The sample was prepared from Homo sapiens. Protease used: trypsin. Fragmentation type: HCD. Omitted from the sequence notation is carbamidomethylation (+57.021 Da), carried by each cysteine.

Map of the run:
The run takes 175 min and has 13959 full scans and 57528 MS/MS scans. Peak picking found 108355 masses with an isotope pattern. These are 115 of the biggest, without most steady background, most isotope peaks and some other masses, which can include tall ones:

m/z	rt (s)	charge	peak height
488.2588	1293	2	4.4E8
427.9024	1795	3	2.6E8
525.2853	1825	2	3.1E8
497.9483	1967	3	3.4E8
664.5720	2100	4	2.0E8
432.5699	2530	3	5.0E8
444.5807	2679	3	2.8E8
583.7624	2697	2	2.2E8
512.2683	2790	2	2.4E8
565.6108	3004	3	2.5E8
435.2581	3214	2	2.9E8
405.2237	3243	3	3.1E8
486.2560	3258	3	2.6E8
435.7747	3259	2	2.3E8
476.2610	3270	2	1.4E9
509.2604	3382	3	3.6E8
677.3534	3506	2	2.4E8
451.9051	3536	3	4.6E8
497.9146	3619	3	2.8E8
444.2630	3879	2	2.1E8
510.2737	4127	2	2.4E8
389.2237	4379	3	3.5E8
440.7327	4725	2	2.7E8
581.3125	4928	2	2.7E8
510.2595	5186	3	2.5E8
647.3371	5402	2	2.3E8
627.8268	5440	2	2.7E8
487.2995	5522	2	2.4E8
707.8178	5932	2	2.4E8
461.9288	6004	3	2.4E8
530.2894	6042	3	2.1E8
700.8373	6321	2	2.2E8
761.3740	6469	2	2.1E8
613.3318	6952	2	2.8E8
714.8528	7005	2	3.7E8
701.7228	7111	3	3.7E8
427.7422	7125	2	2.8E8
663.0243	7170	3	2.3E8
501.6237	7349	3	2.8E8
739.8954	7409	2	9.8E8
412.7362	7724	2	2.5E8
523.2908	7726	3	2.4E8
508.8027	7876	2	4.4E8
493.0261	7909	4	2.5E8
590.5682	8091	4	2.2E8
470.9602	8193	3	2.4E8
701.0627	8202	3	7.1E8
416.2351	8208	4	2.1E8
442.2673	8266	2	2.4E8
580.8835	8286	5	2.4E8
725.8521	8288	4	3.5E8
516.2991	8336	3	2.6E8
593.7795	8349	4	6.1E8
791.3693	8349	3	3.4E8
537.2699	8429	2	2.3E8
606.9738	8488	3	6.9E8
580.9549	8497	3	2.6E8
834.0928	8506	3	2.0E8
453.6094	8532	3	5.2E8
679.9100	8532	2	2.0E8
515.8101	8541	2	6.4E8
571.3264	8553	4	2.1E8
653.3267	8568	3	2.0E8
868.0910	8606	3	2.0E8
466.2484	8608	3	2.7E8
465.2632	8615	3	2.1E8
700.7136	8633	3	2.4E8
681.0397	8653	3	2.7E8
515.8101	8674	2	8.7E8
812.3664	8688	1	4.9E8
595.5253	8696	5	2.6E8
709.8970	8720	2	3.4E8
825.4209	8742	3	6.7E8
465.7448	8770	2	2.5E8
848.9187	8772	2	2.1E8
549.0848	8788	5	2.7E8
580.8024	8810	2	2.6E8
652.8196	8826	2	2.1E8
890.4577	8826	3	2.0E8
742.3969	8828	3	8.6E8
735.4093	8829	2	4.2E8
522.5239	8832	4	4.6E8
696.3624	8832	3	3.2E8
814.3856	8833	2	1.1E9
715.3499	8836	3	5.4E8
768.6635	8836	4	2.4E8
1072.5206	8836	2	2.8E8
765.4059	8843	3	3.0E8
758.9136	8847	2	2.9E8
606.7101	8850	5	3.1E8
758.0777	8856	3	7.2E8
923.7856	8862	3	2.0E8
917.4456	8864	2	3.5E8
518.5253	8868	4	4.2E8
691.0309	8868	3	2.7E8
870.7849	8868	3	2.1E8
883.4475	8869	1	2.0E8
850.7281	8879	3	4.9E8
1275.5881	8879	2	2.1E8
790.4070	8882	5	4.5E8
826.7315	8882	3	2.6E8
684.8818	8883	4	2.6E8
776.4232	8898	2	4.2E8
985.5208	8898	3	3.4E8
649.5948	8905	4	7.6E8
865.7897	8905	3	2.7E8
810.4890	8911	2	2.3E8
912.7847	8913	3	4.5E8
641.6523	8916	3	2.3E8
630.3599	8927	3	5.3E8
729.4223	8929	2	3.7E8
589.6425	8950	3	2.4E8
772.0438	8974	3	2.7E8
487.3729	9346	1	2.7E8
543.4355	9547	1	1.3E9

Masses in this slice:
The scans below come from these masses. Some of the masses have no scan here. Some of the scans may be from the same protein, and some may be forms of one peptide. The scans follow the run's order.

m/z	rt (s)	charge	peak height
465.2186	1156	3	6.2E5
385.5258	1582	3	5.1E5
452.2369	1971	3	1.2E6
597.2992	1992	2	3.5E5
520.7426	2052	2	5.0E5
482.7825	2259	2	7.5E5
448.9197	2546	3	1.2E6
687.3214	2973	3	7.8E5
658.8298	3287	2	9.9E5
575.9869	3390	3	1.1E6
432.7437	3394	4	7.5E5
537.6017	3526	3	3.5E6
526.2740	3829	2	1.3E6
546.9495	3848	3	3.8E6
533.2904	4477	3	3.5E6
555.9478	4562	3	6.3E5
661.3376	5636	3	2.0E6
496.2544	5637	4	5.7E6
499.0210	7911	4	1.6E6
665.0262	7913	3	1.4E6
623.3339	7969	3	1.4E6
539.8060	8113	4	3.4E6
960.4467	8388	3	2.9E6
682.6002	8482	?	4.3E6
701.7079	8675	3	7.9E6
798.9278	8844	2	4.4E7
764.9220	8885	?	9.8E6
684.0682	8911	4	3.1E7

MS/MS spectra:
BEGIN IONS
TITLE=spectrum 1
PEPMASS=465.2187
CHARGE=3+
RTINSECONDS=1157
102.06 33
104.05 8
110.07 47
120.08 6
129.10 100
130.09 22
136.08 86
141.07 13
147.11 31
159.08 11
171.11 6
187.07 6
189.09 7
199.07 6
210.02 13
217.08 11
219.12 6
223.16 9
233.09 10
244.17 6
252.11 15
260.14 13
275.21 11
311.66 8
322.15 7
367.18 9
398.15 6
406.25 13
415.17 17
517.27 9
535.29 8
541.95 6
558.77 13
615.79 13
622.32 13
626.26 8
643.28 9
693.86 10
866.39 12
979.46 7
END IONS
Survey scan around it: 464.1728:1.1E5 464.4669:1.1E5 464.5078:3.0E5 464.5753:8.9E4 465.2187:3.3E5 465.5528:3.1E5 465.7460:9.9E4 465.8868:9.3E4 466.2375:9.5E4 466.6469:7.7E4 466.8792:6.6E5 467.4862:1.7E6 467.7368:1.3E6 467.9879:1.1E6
Call: YNHIDESEMKK (prob. 99%)
Assignments:
147.11 → y1
275.21 → y2
406.25 → y3
535.29 → y4
622.32 → y5
311.66 → y5^2+
866.39 → y7
979.46 → y8
558.77 → y9^2+
615.79 → y10^2+
415.17 → b3
643.28 → b5
322.15 → b5^2+
129.10 → y1-H2O
130.09 → y1-NH3
517.27 → y4-H2O
367.18 → y6-H2O^2+
398.15 → b3-NH3
626.26 → b5-NH3
189.09 → internal ES-CO
199.07 → internal ES-H2O
217.08 → internal ES
252.11 → internal NH
260.14 → internal MK
102.06 → E immonium
104.05 → M immonium
110.07 → H immonium
136.08 → Y immonium

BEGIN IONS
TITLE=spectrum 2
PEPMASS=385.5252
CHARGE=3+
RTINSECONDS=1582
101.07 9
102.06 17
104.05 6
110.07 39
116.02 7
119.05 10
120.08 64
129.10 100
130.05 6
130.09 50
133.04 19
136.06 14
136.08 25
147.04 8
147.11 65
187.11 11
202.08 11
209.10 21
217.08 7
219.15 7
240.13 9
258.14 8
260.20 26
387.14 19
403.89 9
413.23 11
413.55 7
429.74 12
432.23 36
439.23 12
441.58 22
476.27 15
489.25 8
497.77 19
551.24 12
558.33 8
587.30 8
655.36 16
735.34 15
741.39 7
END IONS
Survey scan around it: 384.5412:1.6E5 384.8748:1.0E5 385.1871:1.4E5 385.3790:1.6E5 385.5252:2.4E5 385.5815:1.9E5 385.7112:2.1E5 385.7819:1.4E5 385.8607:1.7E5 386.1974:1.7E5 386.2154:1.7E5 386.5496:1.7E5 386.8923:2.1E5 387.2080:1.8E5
Call: CSRFQSEIK (prob. 99%)
Assignments:
147.11 → y1
260.20 → y2
476.27 → y4
497.77 → y8^2+
551.24 → b4
129.10 → y1-H2O
130.09 → y1-NH3
587.30 → y5-NH3
489.25 → y8-NH3^2+
387.14 → b3-NH3
133.04 → a1
101.07 → Q immonium
102.06 → E immonium
120.08 → F immonium

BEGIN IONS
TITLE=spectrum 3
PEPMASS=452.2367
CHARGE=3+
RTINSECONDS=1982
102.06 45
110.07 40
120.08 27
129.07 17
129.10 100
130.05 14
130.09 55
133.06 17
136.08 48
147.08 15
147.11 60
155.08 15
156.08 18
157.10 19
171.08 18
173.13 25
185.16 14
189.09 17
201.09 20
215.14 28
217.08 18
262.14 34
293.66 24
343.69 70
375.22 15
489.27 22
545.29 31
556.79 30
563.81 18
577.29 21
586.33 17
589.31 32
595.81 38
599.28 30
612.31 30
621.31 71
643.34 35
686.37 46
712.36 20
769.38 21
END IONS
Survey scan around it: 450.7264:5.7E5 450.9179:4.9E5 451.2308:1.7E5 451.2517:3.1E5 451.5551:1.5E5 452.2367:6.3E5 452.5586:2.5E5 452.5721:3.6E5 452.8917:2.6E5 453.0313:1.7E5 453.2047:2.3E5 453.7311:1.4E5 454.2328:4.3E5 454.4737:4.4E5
Call: LERTPN[Deamidated]GPNIDK (prob. 95%)
Assignments:
147.11 → y1
262.14 → y2
375.22 → y3
489.27 → y4
586.33 → y5
293.66 → y5^2+
643.34 → y6
556.79 → y10^2+
621.31 → y11^2+
712.36 → b6
769.38 → b7
129.10 → y1-H2O
130.09 → y1-NH3
612.31 → y11-H2O^2+
215.14 → a2
102.06 → E immonium

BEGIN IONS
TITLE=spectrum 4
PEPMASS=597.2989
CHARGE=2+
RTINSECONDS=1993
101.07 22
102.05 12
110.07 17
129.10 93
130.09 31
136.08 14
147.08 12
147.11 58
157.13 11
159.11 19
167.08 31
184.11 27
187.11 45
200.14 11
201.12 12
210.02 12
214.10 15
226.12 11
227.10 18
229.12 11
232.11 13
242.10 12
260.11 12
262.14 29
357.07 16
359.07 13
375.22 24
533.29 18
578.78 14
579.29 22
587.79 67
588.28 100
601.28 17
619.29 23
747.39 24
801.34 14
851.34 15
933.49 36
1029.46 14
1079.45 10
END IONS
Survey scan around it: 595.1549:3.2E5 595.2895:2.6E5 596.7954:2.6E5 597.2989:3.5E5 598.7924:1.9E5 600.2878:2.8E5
Call: QMSVKEDLDK picked at isotope +1 (prob. 99%)
Assignments:
147.11 → y1
262.14 → y2
375.22 → y3
619.29 → y5
747.39 → y6
933.49 → y8
260.11 → b2
129.10 → y1-H2O
130.09 → y1-NH3
601.28 → y5-H2O
242.10 → b2-H2O
801.34 → b7-NH3
1029.46 → b9-NH3
101.07 → a1
232.11 → a2
587.79 → precursor-H2O^2+
588.28 → precursor-NH3^2+
159.11 → internal SV-CO
187.11 → internal SV
201.12 → internal DL-CO
229.12 → internal DL
102.05 → E immonium

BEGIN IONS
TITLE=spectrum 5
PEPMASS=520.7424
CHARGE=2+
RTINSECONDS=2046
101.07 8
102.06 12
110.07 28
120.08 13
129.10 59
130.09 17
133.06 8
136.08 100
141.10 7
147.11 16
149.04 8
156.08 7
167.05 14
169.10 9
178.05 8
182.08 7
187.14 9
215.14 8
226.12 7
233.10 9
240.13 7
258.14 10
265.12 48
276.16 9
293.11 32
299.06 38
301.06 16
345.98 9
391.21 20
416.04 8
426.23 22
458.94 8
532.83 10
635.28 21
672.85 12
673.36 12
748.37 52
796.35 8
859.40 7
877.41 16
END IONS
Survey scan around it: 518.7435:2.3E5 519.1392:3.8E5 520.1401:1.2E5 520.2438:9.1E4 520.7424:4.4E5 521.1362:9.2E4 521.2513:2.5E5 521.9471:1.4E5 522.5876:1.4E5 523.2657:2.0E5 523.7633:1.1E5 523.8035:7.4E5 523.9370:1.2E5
Call: YELTEEEK (prob. 99%)
Assignments:
147.11 → y1
276.16 → y2
635.28 → y5
748.37 → y6
877.41 → y7
293.11 → b2
129.10 → y1-H2O
130.09 → y1-NH3
258.14 → y2-H2O
859.40 → y7-H2O
265.12 → a2
187.14 → internal LT-CO
215.14 → internal LT
102.06 → E immonium
136.08 → Y immonium

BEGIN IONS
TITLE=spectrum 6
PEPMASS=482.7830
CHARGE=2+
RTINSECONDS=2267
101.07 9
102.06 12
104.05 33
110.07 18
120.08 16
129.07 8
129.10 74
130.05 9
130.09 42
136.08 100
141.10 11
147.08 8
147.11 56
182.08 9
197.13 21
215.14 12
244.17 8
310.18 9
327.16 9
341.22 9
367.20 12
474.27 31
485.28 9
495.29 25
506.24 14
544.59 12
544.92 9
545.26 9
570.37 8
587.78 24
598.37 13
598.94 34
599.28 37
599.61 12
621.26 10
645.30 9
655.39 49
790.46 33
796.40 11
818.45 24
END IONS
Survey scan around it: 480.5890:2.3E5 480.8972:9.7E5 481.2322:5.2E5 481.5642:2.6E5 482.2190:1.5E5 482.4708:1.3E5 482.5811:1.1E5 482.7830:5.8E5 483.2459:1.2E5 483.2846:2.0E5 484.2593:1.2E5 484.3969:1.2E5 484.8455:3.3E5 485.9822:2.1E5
Call: NRTILGYK (prob. 98%)
Assignments:
147.11 → y1
310.18 → y2
367.20 → y3
485.28 → b4
598.37 → b5
655.39 → b6
818.45 → b7
129.10 → y1-H2O
130.09 → y1-NH3
570.37 → a5
790.46 → a7
474.27 → precursor-NH3^2+
197.13 → internal TI-H2O
215.14 → internal TI
136.08 → Y immonium

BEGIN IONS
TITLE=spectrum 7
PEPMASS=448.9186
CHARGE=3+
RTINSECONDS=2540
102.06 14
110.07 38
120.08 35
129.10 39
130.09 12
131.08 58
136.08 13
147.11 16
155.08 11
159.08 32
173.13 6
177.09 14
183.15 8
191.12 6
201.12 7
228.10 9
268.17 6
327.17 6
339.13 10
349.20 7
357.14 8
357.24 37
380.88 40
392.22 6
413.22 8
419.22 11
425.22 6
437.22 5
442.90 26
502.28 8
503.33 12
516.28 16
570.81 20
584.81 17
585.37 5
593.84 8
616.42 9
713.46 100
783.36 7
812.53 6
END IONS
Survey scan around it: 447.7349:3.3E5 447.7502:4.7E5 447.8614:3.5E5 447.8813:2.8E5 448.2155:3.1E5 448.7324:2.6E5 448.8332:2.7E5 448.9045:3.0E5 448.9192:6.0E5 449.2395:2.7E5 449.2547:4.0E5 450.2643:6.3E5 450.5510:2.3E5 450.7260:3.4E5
Call: SAEGSTVPLTRVK (prob. 99%)
Assignments:
147.11 → y1
503.33 → y4
616.42 → y5
713.46 → y6
357.24 → y6^2+
812.53 → y7
593.84 → y11^2+
159.08 → b2
129.10 → y1-H2O
130.09 → y1-NH3
131.08 → a2
173.13 → internal TV-CO
201.12 → internal TV
102.06 → E immonium

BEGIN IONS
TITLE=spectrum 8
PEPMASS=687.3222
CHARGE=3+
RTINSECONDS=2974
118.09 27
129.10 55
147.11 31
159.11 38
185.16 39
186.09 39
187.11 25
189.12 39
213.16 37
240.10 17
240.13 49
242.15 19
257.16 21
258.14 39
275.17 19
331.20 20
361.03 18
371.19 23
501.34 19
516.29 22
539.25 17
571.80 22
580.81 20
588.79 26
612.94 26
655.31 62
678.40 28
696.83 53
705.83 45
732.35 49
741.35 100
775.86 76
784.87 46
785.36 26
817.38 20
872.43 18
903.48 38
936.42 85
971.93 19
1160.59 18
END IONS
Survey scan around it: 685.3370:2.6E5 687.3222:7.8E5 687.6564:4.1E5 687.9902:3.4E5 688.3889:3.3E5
Call: SRQELEQHSVDTASTSDAV (prob. 90%)
Assignments:
118.09 → y1
189.12 → y2
655.31 → b11^2+
705.83 → b12^2+
741.35 → b13^2+
784.87 → b14^2+
936.42 → b17^2+
971.93 → b18^2+
539.25 → b9-H2O^2+
588.79 → b10-H2O^2+
696.83 → b12-H2O^2+
732.35 → b13-H2O^2+
775.86 → b14-H2O^2+
159.11 → internal SV-CO
187.11 → internal SV
371.19 → internal QEL

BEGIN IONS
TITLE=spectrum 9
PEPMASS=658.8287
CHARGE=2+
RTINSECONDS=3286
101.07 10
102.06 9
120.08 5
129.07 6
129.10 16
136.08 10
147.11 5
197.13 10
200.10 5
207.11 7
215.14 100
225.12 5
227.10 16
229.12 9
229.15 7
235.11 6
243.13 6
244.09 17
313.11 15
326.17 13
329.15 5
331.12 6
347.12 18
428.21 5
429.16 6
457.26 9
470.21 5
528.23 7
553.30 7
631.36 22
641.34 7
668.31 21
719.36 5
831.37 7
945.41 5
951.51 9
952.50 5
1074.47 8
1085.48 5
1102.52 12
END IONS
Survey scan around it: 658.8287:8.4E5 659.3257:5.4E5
Call: IKELNNTCEPV (prob. 60%); alternatively another sequence or form (prob. 40%)
Assignments:
215.14 → y2
1102.52 → b9
197.13 → y2-H2O
326.17 → y3-H2O
1085.48 → b9-NH3
102.06 → E immonium

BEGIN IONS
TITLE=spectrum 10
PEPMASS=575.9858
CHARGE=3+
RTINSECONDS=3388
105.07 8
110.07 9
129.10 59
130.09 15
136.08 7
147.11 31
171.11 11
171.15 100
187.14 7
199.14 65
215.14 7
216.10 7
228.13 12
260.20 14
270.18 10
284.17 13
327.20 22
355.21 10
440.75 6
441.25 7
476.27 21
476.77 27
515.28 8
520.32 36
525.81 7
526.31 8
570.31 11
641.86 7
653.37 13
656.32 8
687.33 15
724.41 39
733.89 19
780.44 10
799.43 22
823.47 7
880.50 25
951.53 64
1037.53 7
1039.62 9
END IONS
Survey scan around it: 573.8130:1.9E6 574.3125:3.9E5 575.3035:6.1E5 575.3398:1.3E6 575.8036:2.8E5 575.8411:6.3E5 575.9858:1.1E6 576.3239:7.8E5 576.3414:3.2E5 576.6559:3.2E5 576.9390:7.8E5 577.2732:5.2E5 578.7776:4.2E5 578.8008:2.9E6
Call: KSLDQDPVVRAQEIK (prob. 90%)
Assignments:
147.11 → y1
260.20 → y2
1039.62 → y9
520.32 → y9^2+
641.86 → y11^2+
799.43 → y14^2+
687.33 → b6
733.89 → b13^2+
129.10 → y1-H2O
130.09 → y1-NH3
570.31 → precursor-NH3^3+
Likely co-fragmented peptide: VVAGVANALAHK (2+, m/z 575.34): b2 199.14, b3 270.18, y2 284.17, b4 327.20, y3 355.21, y6 653.37, y7 724.41, y9 880.50, y10 951.53

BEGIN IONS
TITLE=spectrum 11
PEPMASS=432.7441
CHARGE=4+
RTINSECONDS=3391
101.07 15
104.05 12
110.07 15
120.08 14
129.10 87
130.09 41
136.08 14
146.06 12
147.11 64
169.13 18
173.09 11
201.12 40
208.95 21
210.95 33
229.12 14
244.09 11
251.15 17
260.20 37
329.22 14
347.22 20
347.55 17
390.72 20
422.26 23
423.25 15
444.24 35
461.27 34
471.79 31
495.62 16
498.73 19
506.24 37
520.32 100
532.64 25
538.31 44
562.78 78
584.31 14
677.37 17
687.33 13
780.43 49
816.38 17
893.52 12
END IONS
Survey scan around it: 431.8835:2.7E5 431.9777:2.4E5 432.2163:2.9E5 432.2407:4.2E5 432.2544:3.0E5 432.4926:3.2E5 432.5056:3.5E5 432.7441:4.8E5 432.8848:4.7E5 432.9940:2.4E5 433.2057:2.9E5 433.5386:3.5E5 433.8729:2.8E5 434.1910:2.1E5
Call: KSLDQDPVVRAQEIK picked at isotope +2 (prob. 99%)
Assignments:
147.11 → y1
260.20 → y2
422.26 → y7^2+
471.79 → y8^2+
520.32 → y9^2+
329.22 → b3
444.24 → b4
687.33 → b6
129.10 → y1-H2O
130.09 → y1-NH3
101.07 → Q immonium

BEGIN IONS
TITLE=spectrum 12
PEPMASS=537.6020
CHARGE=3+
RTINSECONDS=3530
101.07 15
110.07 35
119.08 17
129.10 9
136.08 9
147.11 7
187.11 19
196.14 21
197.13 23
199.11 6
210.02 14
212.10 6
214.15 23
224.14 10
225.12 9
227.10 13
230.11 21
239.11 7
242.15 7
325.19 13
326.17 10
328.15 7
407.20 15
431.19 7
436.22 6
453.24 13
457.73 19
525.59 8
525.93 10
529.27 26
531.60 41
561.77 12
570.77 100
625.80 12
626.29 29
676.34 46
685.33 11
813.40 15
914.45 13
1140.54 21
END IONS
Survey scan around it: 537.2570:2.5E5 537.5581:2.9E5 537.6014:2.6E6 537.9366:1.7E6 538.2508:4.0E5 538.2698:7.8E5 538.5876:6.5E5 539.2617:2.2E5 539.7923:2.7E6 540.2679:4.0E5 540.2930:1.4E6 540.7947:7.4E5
Call: QLTQPETHFGREPA (prob. 99%)
Assignments:
187.11 → y2
529.27 → y5
676.34 → y6
813.40 → y7
407.20 → y7^2+
914.45 → y8
457.73 → y8^2+
1140.54 → y10
570.77 → y10^2+
685.33 → y12^2+
242.15 → b2
625.80 → y11-H2O^2+
626.29 → y11-NH3^2+
224.14 → b2-H2O
225.12 → b2-NH3
325.19 → b3-H2O
326.17 → b3-NH3
453.24 → b4-H2O
561.77 → b10-NH3^2+
101.07 → a1
214.15 → a2
531.60 → precursor-H2O^3+
199.11 → internal PE-CO
212.10 → internal TQ-H2O
227.10 → internal PE
230.11 → internal TQ
239.11 → internal TH
328.15 → internal PET
110.07 → H immonium

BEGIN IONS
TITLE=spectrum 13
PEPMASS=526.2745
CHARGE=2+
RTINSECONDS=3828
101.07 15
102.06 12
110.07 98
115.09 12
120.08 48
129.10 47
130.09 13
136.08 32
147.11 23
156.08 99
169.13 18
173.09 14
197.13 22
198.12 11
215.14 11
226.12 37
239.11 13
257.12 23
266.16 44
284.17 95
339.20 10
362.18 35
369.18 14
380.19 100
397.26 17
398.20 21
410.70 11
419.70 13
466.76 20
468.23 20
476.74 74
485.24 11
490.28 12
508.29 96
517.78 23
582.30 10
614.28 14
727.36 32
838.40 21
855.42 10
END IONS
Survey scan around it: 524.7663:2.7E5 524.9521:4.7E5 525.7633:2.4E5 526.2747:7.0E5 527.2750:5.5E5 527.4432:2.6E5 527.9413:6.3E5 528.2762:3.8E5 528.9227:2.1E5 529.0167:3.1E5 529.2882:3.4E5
Call: VPQIEVETH (prob. 99%)
Assignments:
156.08 → y1
257.12 → y2
485.24 → y4
614.28 → y5
727.36 → y6
855.42 → y7
476.74 → y8^2+
197.13 → b2
239.11 → y2-H2O
838.40 → y7-NH3
419.70 → y7-NH3^2+
468.23 → y8-NH3^2+
169.13 → a2
339.20 → internal PQI
101.07 → Q immonium
102.06 → E immonium
110.07 → H immonium

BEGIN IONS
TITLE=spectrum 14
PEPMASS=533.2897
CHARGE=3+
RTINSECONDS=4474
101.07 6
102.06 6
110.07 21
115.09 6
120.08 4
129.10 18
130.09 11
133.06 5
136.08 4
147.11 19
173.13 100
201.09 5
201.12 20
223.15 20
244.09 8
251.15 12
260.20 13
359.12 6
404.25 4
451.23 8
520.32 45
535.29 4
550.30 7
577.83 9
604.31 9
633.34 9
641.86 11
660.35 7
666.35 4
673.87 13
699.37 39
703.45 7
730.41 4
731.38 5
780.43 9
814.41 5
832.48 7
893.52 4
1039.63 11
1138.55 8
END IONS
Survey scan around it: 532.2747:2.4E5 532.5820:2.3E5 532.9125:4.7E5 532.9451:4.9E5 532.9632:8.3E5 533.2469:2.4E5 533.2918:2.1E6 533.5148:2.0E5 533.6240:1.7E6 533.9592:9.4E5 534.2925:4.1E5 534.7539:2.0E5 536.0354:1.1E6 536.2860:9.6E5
Relative to scan 10, the neutral mass is about 128.09 Da lighter. Recurring here: scan 10's y1, y2, y9, y9^2+ and y11^2+.
Call: SLDQDPVVRAQEIK (prob. 90%)
Assignments:
147.11 → y1
260.20 → y2
1039.63 → y9
520.32 → y9^2+
577.83 → y10^2+
641.86 → y11^2+
699.37 → y12^2+
201.12 → b2
129.10 → y1-H2O
130.09 → y1-NH3
633.34 → y11-NH3^2+
173.13 → a2
244.09 → internal DQ
359.12 → internal DQD
101.07 → Q immonium
102.06 → E immonium

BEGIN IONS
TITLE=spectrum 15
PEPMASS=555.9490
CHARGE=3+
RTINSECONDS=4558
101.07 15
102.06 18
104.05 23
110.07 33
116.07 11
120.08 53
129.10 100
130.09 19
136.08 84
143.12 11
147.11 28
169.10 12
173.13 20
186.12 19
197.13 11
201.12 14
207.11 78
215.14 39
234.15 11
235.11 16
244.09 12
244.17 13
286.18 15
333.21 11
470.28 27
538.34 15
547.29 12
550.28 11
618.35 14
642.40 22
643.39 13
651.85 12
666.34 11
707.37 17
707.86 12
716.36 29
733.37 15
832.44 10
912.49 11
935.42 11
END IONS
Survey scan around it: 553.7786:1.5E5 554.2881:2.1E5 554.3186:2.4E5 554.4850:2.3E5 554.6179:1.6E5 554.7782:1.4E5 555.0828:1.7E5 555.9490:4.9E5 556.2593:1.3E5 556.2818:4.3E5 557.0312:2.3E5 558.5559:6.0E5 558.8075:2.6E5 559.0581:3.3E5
Call: AYENVKEVDGLDVSK (prob. 99%)
Assignments:
147.11 → y1
234.15 → y2
333.21 → y3
618.35 → y6
733.37 → y7
832.44 → y8
651.85 → y12^2+
235.11 → b2
129.10 → y1-H2O
130.09 → y1-NH3
707.37 → y13-H2O^2+
207.11 → a2
244.09 → internal EN
102.06 → E immonium
136.08 → Y immonium

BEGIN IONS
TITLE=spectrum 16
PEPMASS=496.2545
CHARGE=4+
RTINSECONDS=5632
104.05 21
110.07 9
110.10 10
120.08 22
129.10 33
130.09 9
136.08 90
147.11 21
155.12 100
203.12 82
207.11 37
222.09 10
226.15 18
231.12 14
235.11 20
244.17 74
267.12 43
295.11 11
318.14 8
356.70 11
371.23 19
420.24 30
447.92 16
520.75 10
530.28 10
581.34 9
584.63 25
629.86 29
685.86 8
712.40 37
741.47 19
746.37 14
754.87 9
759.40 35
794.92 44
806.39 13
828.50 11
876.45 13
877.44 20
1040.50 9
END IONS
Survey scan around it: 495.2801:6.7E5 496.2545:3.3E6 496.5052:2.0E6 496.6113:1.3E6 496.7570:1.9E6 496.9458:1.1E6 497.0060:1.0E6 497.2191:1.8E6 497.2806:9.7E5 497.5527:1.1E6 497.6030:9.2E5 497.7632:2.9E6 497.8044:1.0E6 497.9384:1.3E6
Call: VMYAFCRVKDPNSGLPK (prob. 90%)
Assignments:
147.11 → y1
244.17 → y2
712.40 → y7
356.70 → y7^2+
685.86 → y12^2+
759.40 → y13^2+
794.92 → y14^2+
530.28 → y14^3+
876.45 → y15^2+
584.63 → y15^3+
231.12 → b2
129.10 → y1-H2O
130.09 → y1-NH3
226.15 → y2-H2O
203.12 → a2
207.11 → internal YA-CO
235.11 → internal YA
267.12 → internal MY-CO
295.11 → internal MY
104.05 → M immonium
120.08 → F immonium
136.08 → Y immonium

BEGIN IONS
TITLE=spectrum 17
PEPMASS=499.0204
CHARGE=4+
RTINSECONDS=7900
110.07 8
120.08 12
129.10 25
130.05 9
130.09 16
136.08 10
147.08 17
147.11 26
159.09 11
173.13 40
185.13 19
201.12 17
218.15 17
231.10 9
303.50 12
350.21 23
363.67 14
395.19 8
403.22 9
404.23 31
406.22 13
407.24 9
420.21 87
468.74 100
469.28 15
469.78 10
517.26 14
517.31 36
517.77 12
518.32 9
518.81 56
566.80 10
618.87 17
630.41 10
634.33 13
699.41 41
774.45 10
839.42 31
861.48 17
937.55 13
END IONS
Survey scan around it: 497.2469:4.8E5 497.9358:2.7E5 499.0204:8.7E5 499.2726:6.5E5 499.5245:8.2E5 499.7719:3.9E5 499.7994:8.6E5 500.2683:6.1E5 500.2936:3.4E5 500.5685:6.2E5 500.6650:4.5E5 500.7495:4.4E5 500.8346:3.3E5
Call: MSHVRDLPPVSGSIIWAK (prob. 99%)
Assignments:
147.11 → y1
218.15 → y2
404.23 → y3
517.31 → y4
774.45 → y7
861.48 → y8
363.67 → b6^2+
839.42 → b7
420.21 → b7^2+
468.74 → b8^2+
566.80 → b10^2+
129.10 → y1-H2O
130.09 → y1-NH3
201.12 → y2-NH3
699.41 → y6-H2O
350.21 → y6-H2O^2+
110.07 → H immonium
159.09 → W immonium

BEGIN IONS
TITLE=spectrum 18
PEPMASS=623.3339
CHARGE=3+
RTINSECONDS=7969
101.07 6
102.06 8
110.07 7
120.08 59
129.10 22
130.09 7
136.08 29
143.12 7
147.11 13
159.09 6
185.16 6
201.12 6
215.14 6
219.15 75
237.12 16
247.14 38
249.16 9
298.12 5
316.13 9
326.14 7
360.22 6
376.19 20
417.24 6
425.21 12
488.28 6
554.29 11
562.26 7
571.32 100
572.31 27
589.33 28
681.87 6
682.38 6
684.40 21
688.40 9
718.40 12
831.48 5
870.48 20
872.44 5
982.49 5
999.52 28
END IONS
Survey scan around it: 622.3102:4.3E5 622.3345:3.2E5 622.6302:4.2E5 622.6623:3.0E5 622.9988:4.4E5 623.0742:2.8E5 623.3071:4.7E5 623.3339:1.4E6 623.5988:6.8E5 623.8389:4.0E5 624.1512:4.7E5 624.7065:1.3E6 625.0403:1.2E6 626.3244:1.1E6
Call: unknown

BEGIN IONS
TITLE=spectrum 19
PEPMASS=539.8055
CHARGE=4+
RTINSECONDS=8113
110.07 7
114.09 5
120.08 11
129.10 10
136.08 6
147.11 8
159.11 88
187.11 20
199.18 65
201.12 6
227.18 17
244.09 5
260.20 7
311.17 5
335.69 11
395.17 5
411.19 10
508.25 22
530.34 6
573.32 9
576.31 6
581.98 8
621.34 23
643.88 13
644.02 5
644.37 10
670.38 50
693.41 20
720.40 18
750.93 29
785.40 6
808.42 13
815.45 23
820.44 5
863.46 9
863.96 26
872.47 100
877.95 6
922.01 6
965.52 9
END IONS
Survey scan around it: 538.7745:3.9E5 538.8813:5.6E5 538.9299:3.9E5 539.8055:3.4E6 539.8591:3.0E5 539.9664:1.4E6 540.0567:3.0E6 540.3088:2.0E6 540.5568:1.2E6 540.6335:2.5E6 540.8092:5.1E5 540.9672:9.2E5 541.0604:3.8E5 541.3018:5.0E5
Call: IISVNEDVTLRSALDRNLK (prob. 99%)
Assignments:
147.11 → y1
260.20 → y2
530.34 → y4
643.88 → y11^2+
693.41 → y12^2+
750.93 → y13^2+
815.45 → y14^2+
872.47 → y15^2+
581.98 → y15^3+
922.01 → y16^2+
965.52 → y17^2+
644.02 → y17^3+
227.18 → b2
129.10 → y1-H2O
863.46 → y15-H2O^2+
863.96 → y15-NH3^2+
199.18 → a2
159.11 → internal SV-CO
187.11 → internal SV
201.12 → internal IS
244.09 → internal NE

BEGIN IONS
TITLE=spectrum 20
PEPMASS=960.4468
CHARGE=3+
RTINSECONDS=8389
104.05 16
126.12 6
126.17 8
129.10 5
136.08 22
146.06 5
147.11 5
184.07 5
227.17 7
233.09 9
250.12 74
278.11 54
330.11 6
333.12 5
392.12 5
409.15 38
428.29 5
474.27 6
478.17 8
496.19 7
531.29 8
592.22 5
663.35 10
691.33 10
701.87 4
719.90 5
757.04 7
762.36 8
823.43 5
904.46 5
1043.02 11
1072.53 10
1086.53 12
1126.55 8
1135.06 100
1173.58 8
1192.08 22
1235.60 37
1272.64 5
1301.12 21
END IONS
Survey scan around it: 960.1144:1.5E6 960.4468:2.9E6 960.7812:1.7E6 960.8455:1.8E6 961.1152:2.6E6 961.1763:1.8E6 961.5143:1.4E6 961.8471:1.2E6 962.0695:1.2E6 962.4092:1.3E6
Call: NYMSNPSYNYEIVNRASLACGPMVK picked at isotope +1 (prob. 99%)
Assignments:
147.11 → y1
474.27 → y4
531.29 → y5
691.33 → y6
762.36 → y7
701.87 → y13^2+
904.46 → y16^2+
1043.02 → y18^2+
1086.53 → y19^2+
1135.06 → y20^2+
1192.08 → y21^2+
1235.60 → y22^2+
1301.12 → y23^2+
278.11 → b2
409.15 → b3
496.19 → b4
129.10 → y1-H2O
1126.55 → y20-NH3^2+
392.12 → b3-NH3
478.17 → b4-H2O
592.22 → b5-H2O
250.12 → a2
333.12 → internal MSN
104.05 → M immonium
136.08 → Y immonium

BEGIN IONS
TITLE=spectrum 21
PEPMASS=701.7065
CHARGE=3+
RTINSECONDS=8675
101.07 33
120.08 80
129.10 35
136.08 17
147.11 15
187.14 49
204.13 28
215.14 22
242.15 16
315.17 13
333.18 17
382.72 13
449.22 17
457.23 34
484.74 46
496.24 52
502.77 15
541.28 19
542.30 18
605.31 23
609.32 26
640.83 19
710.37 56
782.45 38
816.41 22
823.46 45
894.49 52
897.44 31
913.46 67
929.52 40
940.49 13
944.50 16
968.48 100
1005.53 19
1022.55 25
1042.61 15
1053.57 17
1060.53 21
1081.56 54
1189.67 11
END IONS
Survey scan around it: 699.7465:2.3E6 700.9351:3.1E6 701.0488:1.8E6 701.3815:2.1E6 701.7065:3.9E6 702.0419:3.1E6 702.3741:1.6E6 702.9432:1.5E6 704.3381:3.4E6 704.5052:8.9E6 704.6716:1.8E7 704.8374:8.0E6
Call: TGNLRPEEALQALTIYEGK (prob. 99%)
Assignments:
147.11 → y1
204.13 → y2
333.18 → y3
496.24 → y4
609.32 → y5
710.37 → y6
823.46 → y7
894.49 → y8
1022.55 → y9
542.30 → b5
897.44 → b8
449.22 → b8^2+
968.48 → b9
484.74 → b9^2+
1081.56 → b10
541.28 → b10^2+
605.31 → b11^2+
640.83 → b12^2+
129.10 → y1-H2O
315.17 → y3-H2O
1005.53 → y9-NH3
502.77 → y9-H2O^2+
940.49 → a9
1053.57 → a10
187.14 → internal LT-CO
215.14 → internal LT
242.15 → internal LQ
101.07 → Q immonium
136.08 → Y immonium

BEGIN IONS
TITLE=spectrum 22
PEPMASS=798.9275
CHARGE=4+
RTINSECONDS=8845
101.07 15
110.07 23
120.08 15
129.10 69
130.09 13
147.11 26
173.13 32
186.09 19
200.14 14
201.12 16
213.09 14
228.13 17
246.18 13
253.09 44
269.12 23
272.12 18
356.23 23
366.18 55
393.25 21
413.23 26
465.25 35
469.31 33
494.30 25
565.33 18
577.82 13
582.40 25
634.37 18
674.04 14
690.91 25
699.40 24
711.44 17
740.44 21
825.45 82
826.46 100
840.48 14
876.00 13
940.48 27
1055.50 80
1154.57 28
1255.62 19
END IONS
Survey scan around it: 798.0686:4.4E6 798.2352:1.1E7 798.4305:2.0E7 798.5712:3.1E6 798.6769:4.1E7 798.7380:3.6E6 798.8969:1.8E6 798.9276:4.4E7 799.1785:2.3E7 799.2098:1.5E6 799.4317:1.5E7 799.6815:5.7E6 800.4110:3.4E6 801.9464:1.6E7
Call: not identified

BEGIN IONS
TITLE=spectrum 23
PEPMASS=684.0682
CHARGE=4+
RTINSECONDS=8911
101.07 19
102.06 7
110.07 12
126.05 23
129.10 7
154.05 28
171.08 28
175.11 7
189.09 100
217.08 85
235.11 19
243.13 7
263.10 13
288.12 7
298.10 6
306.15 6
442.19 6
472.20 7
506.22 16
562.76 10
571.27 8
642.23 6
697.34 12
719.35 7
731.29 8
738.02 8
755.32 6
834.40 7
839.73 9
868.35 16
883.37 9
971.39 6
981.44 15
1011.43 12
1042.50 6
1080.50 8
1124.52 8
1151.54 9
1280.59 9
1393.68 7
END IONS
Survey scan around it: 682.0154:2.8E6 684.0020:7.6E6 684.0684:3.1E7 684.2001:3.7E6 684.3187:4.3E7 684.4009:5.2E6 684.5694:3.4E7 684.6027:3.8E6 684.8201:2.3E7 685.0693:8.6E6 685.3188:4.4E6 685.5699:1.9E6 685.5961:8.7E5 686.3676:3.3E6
Call: no peptide assigned

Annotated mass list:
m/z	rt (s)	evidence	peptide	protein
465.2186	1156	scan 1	YNHIDESEMKK	HSPH1
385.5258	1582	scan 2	CSRFQSEIK	WDFY3
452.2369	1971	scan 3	LERTPN[Deamidated]GPNIDK	HSPH1
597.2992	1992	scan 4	QMSVKEDLDK picked at isotope +1	DYNC1H1
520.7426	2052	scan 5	YELTEEEK	DYNC1H1
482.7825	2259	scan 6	NRTILGYK	PACS1 (or a close relative)
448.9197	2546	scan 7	SAEGSTVPLTRVK	WDFY3
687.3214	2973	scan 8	SRQELEQHSVDTASTSDAV	DYNC1H1
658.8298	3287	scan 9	IKELNNTCEPV (uncertain)	HSPH1, if the peptide is right
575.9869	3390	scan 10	KSLDQDPVVRAQEIK	HSPH1
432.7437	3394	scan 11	KSLDQDPVVRAQEIK picked at isotope +2	HSPH1
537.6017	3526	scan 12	QLTQPETHFGREPA	DBNL
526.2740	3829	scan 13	VPQIEVETH	DYNC1H1
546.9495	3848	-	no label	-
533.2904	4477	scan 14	SLDQDPVVRAQEIK	HSPH1
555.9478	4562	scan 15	AYENVKEVDGLDVSK	DYNC1H1
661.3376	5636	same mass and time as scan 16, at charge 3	VMYAFCRVKDPNSGLPK	DBNL
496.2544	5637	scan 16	VMYAFCRVKDPNSGLPK	DBNL
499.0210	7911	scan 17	MSHVRDLPPVSGSIIWAK	DYNC1H1
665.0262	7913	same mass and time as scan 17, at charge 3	MSHVRDLPPVSGSIIWAK	DYNC1H1
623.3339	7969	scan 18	no label	-
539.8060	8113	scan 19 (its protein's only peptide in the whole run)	IISVNEDVTLRSALDRNLK	TAMM41 (rests on one peptide)
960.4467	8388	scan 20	NYMSNPSYNYEIVNRASLACGPMVK picked at isotope +1	DYNC1H1
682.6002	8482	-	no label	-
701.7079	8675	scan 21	TGNLRPEEALQALTIYEGK	DYNC1H1
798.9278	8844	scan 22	no label	-
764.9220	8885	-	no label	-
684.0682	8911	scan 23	no label	-

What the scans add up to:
- Scans 1, 3, 10, 11 and 14: 4 peptides of Heat shock protein 105 kDa (HSPH1, Q92598). These scans cover residues 740-750, 772-786 and 812-823 of its 858 residues. Scan 9 may belong here too.
- Scans 2 and 7: 2 peptides of WD repeat and FYVE domain-containing protein 3 (WDFY3, Q8IZQ1). These scans cover residues 1011-1023 and 3487-3495 of its 3526 residues.
- Scans 4, 5, 8, 13, 15, 17, 20 and 21: 8 peptides of Cytoplasmic dynein 1 heavy chain 1 (DYNC1H1, Q14204). These scans cover residues 526-540, 635-652, 1010-1017, 1149-1167, 1268-1286, 2552-2560, 3275-3284 and 3370-3394 of its 4646 residues.
- Scans 12 and 16: 2 peptides of Drebrin-like protein (DBNL, Q9UJU6). These scans cover residues 62-78 and 289-302 of its 430 residues.